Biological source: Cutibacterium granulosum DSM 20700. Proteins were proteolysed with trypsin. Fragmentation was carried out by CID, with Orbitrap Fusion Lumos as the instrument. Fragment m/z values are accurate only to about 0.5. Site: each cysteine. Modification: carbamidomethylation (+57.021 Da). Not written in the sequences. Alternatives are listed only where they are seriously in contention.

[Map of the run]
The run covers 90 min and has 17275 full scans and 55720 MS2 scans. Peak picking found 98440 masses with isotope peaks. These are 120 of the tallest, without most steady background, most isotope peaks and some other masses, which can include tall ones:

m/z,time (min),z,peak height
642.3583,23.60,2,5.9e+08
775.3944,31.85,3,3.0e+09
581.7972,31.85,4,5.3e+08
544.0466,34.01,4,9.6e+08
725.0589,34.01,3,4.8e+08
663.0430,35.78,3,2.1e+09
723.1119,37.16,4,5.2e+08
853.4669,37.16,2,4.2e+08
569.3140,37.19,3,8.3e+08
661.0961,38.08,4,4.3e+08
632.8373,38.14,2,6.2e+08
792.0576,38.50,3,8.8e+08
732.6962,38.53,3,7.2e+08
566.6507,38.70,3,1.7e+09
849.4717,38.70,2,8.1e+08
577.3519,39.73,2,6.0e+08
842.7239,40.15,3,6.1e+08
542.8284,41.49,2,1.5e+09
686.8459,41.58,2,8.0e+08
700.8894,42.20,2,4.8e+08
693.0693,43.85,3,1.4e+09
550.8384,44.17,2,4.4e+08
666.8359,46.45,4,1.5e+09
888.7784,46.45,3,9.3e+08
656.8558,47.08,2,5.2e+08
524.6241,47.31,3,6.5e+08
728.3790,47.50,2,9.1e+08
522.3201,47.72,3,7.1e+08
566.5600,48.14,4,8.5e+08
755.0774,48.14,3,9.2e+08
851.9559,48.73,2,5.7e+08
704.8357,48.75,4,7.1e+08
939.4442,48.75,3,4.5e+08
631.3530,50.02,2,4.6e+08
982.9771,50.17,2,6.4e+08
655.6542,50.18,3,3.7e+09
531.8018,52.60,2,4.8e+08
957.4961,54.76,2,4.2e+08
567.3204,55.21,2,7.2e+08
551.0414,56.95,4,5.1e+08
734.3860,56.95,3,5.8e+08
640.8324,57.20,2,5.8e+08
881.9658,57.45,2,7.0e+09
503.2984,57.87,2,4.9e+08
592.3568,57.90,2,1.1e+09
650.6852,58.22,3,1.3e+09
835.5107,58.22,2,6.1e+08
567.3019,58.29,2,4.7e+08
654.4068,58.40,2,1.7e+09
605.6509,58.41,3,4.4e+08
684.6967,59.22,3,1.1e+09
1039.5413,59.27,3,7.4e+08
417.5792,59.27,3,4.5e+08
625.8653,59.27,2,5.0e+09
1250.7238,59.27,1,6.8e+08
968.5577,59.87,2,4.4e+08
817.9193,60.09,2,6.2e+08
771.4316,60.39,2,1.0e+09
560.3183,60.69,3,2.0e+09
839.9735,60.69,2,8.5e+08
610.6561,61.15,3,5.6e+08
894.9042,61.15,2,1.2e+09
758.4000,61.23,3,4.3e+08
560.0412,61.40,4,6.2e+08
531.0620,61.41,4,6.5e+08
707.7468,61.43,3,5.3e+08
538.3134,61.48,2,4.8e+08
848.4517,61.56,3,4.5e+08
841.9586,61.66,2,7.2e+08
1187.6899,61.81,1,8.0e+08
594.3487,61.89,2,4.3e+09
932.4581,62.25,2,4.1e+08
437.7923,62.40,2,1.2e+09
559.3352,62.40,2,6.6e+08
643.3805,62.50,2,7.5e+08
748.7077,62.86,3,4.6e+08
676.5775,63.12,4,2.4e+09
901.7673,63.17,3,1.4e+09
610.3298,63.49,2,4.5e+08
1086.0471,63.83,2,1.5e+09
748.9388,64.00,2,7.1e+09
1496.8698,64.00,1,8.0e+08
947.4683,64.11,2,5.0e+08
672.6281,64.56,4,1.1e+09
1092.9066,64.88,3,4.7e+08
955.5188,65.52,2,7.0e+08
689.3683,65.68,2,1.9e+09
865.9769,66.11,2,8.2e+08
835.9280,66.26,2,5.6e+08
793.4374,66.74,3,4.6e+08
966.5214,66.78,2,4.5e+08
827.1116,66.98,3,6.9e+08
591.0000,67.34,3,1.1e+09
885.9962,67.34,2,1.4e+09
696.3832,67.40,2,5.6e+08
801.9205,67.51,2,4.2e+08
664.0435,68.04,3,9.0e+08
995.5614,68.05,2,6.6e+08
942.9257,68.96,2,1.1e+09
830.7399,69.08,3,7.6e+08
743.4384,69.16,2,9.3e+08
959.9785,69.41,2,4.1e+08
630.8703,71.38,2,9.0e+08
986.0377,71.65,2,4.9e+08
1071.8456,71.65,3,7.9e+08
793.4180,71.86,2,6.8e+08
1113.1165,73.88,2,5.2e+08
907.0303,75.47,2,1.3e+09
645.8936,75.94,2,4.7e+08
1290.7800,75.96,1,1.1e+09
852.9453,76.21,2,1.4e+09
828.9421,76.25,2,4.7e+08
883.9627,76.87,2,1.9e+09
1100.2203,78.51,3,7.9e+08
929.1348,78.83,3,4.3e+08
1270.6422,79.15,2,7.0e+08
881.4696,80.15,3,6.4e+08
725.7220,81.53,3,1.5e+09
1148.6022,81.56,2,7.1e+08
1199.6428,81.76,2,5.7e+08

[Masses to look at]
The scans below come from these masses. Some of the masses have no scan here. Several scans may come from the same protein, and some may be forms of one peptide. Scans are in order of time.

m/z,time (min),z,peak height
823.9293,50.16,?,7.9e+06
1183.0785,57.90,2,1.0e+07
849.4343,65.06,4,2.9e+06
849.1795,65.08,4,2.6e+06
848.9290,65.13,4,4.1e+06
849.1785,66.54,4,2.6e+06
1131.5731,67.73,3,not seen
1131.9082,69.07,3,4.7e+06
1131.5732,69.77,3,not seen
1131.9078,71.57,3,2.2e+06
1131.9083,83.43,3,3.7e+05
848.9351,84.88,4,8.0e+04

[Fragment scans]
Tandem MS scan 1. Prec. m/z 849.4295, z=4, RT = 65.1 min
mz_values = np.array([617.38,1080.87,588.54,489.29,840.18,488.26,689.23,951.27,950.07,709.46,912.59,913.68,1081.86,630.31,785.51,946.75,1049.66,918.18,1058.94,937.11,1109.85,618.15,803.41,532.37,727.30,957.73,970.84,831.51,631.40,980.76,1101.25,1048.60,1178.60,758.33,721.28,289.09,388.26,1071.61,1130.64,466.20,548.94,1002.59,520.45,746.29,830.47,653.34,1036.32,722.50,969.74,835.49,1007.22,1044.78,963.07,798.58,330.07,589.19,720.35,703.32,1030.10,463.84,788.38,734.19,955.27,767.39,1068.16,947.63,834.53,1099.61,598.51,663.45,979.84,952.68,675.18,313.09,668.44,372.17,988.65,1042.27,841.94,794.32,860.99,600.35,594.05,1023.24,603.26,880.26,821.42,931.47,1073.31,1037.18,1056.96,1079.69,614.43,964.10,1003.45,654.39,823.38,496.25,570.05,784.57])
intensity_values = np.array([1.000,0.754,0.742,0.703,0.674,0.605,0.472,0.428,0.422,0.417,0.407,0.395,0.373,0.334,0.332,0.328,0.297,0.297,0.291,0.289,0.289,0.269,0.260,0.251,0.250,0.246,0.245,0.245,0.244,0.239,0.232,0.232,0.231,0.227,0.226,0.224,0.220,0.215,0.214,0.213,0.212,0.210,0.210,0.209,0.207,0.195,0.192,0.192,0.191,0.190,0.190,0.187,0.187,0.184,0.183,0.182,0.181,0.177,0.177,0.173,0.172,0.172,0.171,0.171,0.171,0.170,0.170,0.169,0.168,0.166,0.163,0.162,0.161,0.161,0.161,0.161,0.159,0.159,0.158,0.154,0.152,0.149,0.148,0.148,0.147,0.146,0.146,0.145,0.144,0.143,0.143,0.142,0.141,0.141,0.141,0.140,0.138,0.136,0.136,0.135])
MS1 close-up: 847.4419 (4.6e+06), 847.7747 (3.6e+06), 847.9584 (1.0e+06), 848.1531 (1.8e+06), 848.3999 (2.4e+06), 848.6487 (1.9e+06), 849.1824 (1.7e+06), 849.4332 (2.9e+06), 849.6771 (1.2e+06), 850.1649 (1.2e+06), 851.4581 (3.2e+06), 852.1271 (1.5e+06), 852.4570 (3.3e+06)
Interpreted peaks: y3 at 289.09, y4 at 388.26, y5 at 489.29, y6 at 588.54, y7 at 689.23, y22++ at 1068.16, b9 at 931.47, b11 at 1130.64, b12++ at 630.31, b20++ at 988.65, b22++ or y10 at 1080.87
Likeliest peptide: SVAMTEAQLKAEAEGAESTAIAGPIN[Deamidated]YTVTVGGR with an M+1 precursor (70%)
Protein: Oxaloacetate decarboxylase (H641_04583, U1FCV3), if the peptide is right

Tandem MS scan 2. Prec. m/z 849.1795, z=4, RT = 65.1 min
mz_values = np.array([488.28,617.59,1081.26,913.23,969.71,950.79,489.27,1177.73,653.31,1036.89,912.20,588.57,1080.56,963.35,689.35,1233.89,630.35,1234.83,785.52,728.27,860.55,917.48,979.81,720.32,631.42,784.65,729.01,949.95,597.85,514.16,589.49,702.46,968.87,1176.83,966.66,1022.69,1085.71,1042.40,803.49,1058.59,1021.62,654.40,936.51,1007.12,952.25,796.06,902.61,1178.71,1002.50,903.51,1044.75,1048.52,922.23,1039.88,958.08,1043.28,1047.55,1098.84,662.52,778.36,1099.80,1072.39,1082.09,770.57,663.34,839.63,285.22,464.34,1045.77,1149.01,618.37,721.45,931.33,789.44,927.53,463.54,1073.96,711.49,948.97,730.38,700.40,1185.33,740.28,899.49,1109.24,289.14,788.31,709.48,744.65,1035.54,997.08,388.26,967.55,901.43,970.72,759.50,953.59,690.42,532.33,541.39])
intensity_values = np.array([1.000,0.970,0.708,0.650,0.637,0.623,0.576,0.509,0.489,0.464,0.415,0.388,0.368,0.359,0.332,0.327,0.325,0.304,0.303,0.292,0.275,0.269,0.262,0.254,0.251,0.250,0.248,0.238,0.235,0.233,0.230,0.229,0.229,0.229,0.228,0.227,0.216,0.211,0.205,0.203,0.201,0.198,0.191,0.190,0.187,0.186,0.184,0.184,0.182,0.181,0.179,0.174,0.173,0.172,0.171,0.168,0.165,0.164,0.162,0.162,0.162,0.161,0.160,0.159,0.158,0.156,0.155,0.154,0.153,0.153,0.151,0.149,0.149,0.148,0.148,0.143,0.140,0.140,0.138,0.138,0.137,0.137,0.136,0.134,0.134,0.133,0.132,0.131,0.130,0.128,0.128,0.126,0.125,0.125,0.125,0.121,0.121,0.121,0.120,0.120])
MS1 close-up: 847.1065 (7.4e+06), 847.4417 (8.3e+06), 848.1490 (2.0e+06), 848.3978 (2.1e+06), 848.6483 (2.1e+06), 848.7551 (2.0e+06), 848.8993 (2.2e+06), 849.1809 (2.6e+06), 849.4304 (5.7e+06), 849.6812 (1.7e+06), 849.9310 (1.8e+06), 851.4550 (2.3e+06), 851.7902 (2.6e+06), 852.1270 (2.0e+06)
Interpreted peaks: y3 at 289.14, y4 at 388.26, y6 at 588.57, y7 at 689.35, y10 at 1080.56, y11 at 1177.73, y13++ at 653.31, y17++ at 839.63, b12++ at 630.35, b23++ at 1109.24, y11 13C at 1178.71
Likeliest peptide: SVAMTEAQLKAEAEGAESTAIAGPIN[Deamidated]YTVTVGGR (65%); alternatively SVAMTEAQLKAEAEGAESTAIAGPINYTVTVGGR with an M+1 precursor (20%)
A deamidated peptide is hard to tell from a heavier isotope of the unmodified one.
Protein: Oxaloacetate decarboxylase (H641_04583, U1FCV3)

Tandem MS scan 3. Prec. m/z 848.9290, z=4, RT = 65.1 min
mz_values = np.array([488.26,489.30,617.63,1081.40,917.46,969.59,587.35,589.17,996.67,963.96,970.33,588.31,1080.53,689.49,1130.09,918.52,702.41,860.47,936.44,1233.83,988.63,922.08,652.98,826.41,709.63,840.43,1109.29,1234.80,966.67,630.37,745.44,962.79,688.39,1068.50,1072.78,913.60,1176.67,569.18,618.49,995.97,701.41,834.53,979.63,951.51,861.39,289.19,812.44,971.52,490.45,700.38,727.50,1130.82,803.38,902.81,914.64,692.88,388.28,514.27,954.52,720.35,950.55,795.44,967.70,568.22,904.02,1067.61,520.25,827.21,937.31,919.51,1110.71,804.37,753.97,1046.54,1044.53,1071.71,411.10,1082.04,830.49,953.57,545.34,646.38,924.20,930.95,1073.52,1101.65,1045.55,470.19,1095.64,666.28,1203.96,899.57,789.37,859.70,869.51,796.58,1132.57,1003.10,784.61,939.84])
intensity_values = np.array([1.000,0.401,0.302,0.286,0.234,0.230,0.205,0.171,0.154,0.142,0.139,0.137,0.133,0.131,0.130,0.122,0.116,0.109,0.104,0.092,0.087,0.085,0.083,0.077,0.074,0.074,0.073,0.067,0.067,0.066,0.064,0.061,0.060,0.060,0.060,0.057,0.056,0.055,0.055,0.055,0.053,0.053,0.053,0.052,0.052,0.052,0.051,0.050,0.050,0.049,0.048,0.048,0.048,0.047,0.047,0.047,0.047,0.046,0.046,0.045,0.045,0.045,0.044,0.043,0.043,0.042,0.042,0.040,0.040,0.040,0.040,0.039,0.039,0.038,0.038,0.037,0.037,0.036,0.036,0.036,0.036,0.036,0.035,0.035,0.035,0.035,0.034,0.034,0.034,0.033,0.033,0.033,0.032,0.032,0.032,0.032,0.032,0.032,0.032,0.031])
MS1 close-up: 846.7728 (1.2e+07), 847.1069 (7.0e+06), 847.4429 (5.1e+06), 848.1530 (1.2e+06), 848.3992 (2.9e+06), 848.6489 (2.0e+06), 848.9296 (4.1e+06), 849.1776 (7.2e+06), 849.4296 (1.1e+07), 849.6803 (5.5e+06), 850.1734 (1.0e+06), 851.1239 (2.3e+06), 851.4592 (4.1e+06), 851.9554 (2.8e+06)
Interpreted peaks: y3 at 289.19, y4 at 388.28, y7 at 689.49, y9 at 966.67, y11 at 1176.67, y11++ at 589.17, y12 at 1233.83, y12++ at 617.63, y13++ at 652.98, b20++ at 988.63, b22++ at 1080.53, y12 13C at 1234.80
Likeliest peptide: SVAMTEAQLKAEAEGAESTAIAGPINYTVTVGGR (99%)
Protein: Oxaloacetate decarboxylase (H641_04583, U1FCV3)

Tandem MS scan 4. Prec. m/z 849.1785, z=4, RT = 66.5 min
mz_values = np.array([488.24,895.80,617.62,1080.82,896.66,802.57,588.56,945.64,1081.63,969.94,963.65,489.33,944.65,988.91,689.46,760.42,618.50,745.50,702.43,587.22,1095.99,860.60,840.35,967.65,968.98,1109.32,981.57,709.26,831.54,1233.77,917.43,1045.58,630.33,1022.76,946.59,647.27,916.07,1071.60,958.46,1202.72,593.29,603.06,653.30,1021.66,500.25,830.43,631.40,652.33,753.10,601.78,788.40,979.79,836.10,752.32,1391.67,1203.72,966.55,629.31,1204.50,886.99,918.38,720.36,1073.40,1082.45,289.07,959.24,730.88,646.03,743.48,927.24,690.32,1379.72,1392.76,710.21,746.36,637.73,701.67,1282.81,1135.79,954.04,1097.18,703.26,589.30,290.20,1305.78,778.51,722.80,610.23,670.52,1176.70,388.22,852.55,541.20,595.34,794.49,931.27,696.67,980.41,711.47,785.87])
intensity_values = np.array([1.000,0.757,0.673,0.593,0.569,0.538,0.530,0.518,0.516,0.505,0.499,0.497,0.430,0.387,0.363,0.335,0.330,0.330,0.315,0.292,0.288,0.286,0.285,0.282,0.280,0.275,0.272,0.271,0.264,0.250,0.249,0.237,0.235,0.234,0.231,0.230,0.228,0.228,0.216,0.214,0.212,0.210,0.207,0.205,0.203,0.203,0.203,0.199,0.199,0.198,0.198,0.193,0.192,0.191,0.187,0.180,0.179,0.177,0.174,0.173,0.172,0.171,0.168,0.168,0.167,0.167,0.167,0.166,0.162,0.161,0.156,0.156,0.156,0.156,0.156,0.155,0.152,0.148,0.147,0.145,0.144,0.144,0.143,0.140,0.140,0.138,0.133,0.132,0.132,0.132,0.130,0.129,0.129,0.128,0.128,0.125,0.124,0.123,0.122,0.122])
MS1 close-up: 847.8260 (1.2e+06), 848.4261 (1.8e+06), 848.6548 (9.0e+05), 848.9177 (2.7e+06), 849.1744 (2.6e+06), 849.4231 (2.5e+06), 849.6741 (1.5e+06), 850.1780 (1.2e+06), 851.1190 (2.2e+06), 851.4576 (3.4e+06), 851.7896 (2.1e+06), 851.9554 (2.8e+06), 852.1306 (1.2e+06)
Interpreted peaks: y3 at 289.07, y4 at 388.22, y6 at 588.56, y7 at 689.46, y8 at 852.55, y9 at 966.55, y11 at 1176.70, y12 at 1233.77, y12++ at 617.62, y20++ at 967.65, b14++ at 730.88, b20++ at 988.91, b21++ at 1045.58, b22++ at 1080.82, b19-H2O++ at 944.65
Likeliest peptide: SVAMTEAQ[Deamidated]LKAEAEGAESTAIAGPINYTVTVGGR (20%); alternatively SVAMTEAQLKAEAEGAESTAIAGPIN[Deamidated]YTVTVGGR (20%)
Positional isomers that this scan does not fully resolve.
Protein: Oxaloacetate decarboxylase (H641_04583, U1FCV3), if the peptide is right

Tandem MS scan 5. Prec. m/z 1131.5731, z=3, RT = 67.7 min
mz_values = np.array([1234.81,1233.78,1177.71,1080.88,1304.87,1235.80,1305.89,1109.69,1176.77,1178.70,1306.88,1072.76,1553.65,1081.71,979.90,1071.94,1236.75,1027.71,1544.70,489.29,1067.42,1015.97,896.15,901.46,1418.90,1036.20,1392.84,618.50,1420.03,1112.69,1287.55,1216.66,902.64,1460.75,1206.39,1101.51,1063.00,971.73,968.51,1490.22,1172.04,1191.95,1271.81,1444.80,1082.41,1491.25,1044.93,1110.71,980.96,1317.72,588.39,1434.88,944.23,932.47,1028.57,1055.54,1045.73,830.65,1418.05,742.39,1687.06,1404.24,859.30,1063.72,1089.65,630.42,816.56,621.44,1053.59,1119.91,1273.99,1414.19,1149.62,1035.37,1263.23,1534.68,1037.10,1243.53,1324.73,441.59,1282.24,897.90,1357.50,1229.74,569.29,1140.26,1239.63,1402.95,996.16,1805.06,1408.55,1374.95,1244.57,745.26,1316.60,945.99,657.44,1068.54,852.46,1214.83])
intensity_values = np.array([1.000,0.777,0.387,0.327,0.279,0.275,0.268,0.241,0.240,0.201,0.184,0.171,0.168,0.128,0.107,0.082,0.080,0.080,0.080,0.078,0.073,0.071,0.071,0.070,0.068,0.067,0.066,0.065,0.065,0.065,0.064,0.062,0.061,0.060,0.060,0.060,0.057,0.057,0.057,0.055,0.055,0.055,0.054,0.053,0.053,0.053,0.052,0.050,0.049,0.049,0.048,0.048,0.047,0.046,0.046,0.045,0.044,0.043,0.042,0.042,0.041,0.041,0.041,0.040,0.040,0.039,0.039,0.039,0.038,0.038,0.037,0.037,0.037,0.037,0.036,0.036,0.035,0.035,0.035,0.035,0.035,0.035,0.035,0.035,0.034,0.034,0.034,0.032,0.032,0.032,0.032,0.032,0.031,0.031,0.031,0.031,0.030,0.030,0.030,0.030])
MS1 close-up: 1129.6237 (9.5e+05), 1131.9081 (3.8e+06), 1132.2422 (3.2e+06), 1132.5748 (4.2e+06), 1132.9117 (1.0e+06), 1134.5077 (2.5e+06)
The same neutral mass as scan 3, at another charge, but 3 min later. The peaks in common include that scan's b22++, y11 and y12.
Interpreted peaks: y5 at 489.29, y6 at 588.39, y8 at 852.46, y11 at 1176.77, y12 at 1233.78, y13 at 1304.87, b22++ at 1080.88, b11-H2O at 1112.69, b20-H2O++ at 979.90, b22-H2O++ at 1071.94, y13 13C at 1305.89
Likeliest peptide: SVAMTEAQLKAEAEGAESTAIAGPINYTVTVGGR (90%)
Protein: Oxaloacetate decarboxylase (H641_04583, U1FCV3)

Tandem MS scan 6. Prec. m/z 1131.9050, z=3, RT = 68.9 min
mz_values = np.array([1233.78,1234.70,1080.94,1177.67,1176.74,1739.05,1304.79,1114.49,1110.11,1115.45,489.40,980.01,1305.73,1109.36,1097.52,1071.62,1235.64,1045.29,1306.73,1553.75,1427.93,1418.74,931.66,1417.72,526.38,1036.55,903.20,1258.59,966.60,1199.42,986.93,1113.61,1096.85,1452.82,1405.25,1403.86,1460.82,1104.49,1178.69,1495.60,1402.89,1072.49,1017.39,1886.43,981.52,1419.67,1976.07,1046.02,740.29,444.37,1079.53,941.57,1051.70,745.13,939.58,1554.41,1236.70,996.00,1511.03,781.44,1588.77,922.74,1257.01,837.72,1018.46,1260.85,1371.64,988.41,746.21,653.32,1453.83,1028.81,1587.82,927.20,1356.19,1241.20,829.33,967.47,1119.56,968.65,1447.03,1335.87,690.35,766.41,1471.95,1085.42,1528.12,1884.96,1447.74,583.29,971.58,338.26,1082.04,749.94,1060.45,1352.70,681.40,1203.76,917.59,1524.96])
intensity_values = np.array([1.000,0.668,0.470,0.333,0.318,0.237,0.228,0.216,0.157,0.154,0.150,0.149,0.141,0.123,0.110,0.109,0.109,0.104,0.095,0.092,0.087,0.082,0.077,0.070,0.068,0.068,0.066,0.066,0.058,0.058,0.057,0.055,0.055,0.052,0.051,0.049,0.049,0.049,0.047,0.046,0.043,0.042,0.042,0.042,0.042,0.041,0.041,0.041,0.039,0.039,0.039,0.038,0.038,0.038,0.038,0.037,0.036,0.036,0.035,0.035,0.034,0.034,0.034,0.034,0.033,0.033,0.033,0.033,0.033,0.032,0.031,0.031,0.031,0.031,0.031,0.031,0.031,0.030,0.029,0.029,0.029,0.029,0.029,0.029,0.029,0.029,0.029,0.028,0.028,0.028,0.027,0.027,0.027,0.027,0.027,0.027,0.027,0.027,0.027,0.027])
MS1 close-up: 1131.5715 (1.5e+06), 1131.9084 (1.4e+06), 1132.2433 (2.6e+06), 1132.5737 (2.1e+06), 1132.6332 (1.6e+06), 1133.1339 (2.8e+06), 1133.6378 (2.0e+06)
Relative to scan 5, this peptide measures about 1.00 Da heavier. Recurring here: scan 5's b22++, y5, y11, y12 and y13.
Interpreted peaks: y5 at 489.40, y9 at 966.60, y11 at 1176.74, y12 at 1233.78, y13 at 1304.79, y29++ at 1452.82, b7 at 690.35, b14 at 1460.82, b16 at 1588.77, b21++ at 1045.29, b22++ at 1080.94, b23++ at 1109.36, b28++ at 1403.86, b31++ at 1553.75, b11-H2O at 1113.61, b11-NH3 at 1114.49, b20-H2O++ at 980.01, y9 13C at 967.47, b11-NH3 13C at 1115.45, y12 13C at 1234.70, y13 13C at 1305.73
Likeliest peptide: SVAMTEAQ[Deamidated]LKAEAEGAESTAIAGPINYTVTVGGR (70%); alternatively SVAMTEAQLKAEAEGAESTAIAGPINYTVTVGGR with an M+1 precursor (15%)
A deamidated peptide is hard to tell from a heavier isotope of the unmodified one.
Protein: Oxaloacetate decarboxylase (H641_04583, U1FCV3)

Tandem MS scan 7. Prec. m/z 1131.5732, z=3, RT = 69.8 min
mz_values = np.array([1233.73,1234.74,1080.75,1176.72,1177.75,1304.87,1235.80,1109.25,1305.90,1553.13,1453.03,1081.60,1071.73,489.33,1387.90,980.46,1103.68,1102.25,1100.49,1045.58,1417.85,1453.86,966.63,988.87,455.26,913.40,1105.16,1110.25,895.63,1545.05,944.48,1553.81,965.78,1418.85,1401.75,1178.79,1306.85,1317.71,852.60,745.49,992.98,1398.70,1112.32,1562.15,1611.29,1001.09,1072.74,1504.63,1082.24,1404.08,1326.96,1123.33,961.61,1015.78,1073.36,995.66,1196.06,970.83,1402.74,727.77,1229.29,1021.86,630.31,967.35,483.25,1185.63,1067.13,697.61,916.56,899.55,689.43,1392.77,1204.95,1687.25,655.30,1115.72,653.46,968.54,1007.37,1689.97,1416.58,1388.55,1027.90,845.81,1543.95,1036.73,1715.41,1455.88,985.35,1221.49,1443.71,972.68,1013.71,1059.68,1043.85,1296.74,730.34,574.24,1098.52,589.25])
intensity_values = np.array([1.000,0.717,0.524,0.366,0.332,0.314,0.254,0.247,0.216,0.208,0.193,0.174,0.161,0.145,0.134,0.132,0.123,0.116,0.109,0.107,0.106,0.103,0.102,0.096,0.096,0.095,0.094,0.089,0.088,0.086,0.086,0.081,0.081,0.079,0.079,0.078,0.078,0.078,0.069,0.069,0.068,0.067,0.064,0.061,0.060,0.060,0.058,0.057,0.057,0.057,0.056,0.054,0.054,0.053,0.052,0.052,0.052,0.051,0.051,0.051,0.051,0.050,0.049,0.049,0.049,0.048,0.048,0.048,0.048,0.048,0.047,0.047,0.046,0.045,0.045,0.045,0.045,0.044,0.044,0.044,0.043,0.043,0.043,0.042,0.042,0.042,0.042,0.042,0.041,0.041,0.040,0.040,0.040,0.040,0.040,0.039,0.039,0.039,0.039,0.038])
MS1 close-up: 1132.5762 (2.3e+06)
Same precursor as scan 5, but 2 min later. Recurring here: scan 5's b22++, y5, y8, y11, y12 and y13.
Interpreted peaks: y5 at 489.33, y7 at 689.43, y8 at 852.60, y9 at 966.63, y11 at 1176.72, y12 at 1233.73, y13 at 1304.87, y14 at 1417.85, y28++ at 1387.90, b10 at 1059.68, b20++ at 988.87, b22++ at 1080.75, b23++ at 1109.25, b29++ at 1453.03, b31++ at 1553.13, b22-H2O++ at 1071.73, y11 13C at 1177.75, y12 13C at 1234.74, y13 13C at 1305.90, y14 13C at 1418.85
Likeliest peptide: SVAMTEAQLKAEAEGAESTAIAGPINYTVTVGGR (90%)
Protein: Oxaloacetate decarboxylase (H641_04583, U1FCV3)

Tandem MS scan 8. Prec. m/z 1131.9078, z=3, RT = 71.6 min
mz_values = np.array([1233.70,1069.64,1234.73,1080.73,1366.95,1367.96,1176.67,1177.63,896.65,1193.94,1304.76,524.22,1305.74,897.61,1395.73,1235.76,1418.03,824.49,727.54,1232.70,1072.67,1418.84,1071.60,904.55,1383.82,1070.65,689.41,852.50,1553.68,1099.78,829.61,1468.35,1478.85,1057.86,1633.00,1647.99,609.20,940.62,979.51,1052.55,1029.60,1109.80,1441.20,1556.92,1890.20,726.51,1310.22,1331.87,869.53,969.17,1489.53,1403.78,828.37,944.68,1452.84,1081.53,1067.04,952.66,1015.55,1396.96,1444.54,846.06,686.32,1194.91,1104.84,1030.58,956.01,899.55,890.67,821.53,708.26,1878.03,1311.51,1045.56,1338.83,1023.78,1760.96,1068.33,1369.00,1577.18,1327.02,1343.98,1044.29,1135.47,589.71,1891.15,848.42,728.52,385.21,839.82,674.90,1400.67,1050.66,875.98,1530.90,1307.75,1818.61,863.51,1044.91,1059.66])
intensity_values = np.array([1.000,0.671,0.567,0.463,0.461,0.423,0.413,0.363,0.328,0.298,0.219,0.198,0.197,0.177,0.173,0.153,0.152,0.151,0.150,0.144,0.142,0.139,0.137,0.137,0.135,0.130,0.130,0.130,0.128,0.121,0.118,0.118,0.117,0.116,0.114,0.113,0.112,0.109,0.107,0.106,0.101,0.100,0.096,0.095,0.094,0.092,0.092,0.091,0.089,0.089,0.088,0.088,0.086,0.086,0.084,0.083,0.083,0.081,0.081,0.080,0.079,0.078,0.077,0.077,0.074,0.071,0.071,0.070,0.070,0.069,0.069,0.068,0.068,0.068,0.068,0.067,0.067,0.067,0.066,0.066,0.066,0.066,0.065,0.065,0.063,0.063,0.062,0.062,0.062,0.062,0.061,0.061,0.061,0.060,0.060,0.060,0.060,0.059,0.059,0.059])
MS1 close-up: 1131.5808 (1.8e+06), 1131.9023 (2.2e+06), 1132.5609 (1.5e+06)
Interpreted peaks: y7 at 689.41, y8 at 852.50, y12 at 1234.73, y13 at 1305.74, y14 at 1418.84, y19 at 1878.03, y22++ at 1068.33, y29++ at 1452.84, y29+++ at 969.17, b10 at 1059.66, b28++ at 1403.78, b31++ at 1553.68, b20-H2O++ at 979.51, b22-H2O++ at 1071.60, b22++ or y10 at 1080.73, y12 13C at 1235.76
Likeliest peptide: SVAMTEAQLKAEAEGAESTAIAGPIN[Deamidated]YTVTVGGR (45%); alternatively SVAMTEAQLKAEAEGAESTAIAGPINYTVTVGGR with an M+1 precursor (25%)
A deamidated peptide is hard to tell from a heavier isotope of the unmodified one.
Protein: Oxaloacetate decarboxylase (H641_04583, U1FCV3), if the peptide is right

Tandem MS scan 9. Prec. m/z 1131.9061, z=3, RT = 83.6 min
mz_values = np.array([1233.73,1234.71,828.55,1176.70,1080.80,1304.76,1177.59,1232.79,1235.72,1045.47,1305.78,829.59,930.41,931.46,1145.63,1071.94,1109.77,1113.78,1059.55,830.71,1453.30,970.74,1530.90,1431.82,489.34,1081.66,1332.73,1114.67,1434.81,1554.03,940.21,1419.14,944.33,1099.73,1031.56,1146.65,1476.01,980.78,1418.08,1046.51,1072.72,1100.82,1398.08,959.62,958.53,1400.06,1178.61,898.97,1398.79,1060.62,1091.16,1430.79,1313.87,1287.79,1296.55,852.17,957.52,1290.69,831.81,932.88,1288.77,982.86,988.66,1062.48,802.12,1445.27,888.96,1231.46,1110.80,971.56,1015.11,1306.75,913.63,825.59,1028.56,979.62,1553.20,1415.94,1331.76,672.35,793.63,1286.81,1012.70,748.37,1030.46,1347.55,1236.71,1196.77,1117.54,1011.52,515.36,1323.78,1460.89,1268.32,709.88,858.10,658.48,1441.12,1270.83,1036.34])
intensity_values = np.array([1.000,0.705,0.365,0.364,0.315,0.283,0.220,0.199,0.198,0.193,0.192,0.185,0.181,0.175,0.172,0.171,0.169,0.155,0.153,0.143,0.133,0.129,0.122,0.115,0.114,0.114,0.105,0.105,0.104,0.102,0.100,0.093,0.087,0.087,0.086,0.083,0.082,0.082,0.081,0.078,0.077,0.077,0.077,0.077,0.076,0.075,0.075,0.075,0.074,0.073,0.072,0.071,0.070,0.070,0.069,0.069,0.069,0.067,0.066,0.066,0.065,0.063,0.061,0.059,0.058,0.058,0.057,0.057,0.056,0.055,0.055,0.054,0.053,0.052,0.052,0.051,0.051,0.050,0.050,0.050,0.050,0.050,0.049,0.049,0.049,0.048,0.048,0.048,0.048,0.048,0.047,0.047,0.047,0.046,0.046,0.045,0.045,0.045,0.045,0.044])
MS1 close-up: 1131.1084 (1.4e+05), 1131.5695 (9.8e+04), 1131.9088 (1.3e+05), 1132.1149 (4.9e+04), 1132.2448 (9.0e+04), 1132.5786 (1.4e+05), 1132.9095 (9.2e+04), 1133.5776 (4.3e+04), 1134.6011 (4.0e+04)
Interpreted peaks: y5 at 489.34, y11 at 1176.70, y12 at 1233.73, y13 at 1304.76, b10 at 1059.55, b20++ at 988.66, b21++ at 1045.47, b22++ at 1080.80, a10 at 1031.56, b10 13C at 1060.62, y11 13C at 1177.59, y12 13C at 1234.71, y13 13C at 1305.78
Likeliest peptide: SVAMTEAQLKAEAEGAESTAIAGPINYTVTVGGR with an M+1 precursor (25%); alternatively SVAMTEAQ[Deamidated]LKAEAEGAESTAIAGPINYTVTVGGR (20%); alternatively SVAMTEAQLKAEAEGAESTAIAGPIN[Deamidated]YTVTVGGR (5%)
Protein: Oxaloacetate decarboxylase (H641_04583, U1FCV3), if the peptide is right

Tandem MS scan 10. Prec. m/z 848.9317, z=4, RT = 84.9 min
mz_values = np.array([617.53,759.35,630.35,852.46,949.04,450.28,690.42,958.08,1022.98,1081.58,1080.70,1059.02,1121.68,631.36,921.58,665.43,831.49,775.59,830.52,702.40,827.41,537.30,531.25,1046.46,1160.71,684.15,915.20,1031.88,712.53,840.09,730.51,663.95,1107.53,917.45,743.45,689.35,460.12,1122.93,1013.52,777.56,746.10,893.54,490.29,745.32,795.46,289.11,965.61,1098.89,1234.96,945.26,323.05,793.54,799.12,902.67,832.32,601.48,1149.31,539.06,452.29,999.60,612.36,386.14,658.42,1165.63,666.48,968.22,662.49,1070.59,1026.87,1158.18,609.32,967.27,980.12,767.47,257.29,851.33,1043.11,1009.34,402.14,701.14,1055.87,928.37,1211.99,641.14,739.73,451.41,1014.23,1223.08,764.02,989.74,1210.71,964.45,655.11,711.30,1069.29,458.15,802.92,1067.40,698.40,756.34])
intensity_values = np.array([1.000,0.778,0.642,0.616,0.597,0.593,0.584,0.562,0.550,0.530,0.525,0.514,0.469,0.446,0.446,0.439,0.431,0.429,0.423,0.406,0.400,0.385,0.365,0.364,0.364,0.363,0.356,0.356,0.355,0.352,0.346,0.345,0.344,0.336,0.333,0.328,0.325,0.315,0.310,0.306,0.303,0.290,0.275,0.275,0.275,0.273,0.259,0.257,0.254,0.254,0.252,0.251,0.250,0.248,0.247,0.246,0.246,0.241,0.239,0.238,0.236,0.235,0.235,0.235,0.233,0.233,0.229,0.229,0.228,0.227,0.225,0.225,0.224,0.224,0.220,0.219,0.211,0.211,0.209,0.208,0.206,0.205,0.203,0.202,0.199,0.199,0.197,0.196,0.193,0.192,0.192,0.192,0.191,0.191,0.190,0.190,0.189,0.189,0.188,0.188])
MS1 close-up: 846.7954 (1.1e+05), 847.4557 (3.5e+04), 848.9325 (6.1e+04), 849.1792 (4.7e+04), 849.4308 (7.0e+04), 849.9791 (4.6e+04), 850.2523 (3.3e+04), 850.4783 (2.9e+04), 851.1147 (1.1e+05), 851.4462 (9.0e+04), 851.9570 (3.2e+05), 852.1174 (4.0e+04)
Same neutral mass as scan 7, at another charge, but 15 min later. Shared peaks include scan 7's b22++, y7 and y8.
Interpreted peaks: y3 at 289.11, y7 at 689.35, y8 at 852.46, y16++ at 795.46, y21++ at 1031.88, y22++ at 1067.40, b5 at 490.29, b7 at 690.42, b12++ at 630.35, b14++ at 730.51, b18++ at 902.67, b22++ at 1080.70, b18-H2O++ at 893.54
Likeliest peptide: SVAMTEAQLKAEAEGAESTAIAGPINYTVTVGGR (90%)
Protein: Oxaloacetate decarboxylase (H641_04583, U1FCV3)

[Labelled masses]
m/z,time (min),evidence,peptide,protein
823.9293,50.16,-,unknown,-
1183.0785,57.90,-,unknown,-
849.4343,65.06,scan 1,SVAMTEAQLKAEAEGAESTAIAGPIN[Deamidated]YTVTVGGR with an M+1 precursor (uncertain),"Oxaloacetate decarboxylase (U1FCV3), if the peptide is right"
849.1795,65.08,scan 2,SVAMTEAQLKAEAEGAESTAIAGPIN[Deamidated]YTVTVGGR (uncertain),Oxaloacetate decarboxylase (U1FCV3)
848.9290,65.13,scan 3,SVAMTEAQLKAEAEGAESTAIAGPINYTVTVGGR,Oxaloacetate decarboxylase (U1FCV3)
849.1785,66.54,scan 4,SVAMTEAQ[Deamidated]LKAEAEGAESTAIAGPINYTVTVGGR (only a guess),"Oxaloacetate decarboxylase (U1FCV3), if the peptide is right"
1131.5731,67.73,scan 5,SVAMTEAQLKAEAEGAESTAIAGPINYTVTVGGR,Oxaloacetate decarboxylase (U1FCV3)
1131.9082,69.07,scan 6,SVAMTEAQ[Deamidated]LKAEAEGAESTAIAGPINYTVTVGGR (uncertain),Oxaloacetate decarboxylase (U1FCV3)
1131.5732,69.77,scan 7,SVAMTEAQLKAEAEGAESTAIAGPINYTVTVGGR,Oxaloacetate decarboxylase (U1FCV3)
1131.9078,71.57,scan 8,SVAMTEAQLKAEAEGAESTAIAGPIN[Deamidated]YTVTVGGR (only a guess),"Oxaloacetate decarboxylase (U1FCV3), if the peptide is right"
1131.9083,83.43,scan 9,SVAMTEAQLKAEAEGAESTAIAGPINYTVTVGGR with an M+1 precursor (only a guess),"Oxaloacetate decarboxylase (U1FCV3), if the peptide is right"
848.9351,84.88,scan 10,SVAMTEAQLKAEAEGAESTAIAGPINYTVTVGGR,Oxaloacetate decarboxylase (U1FCV3)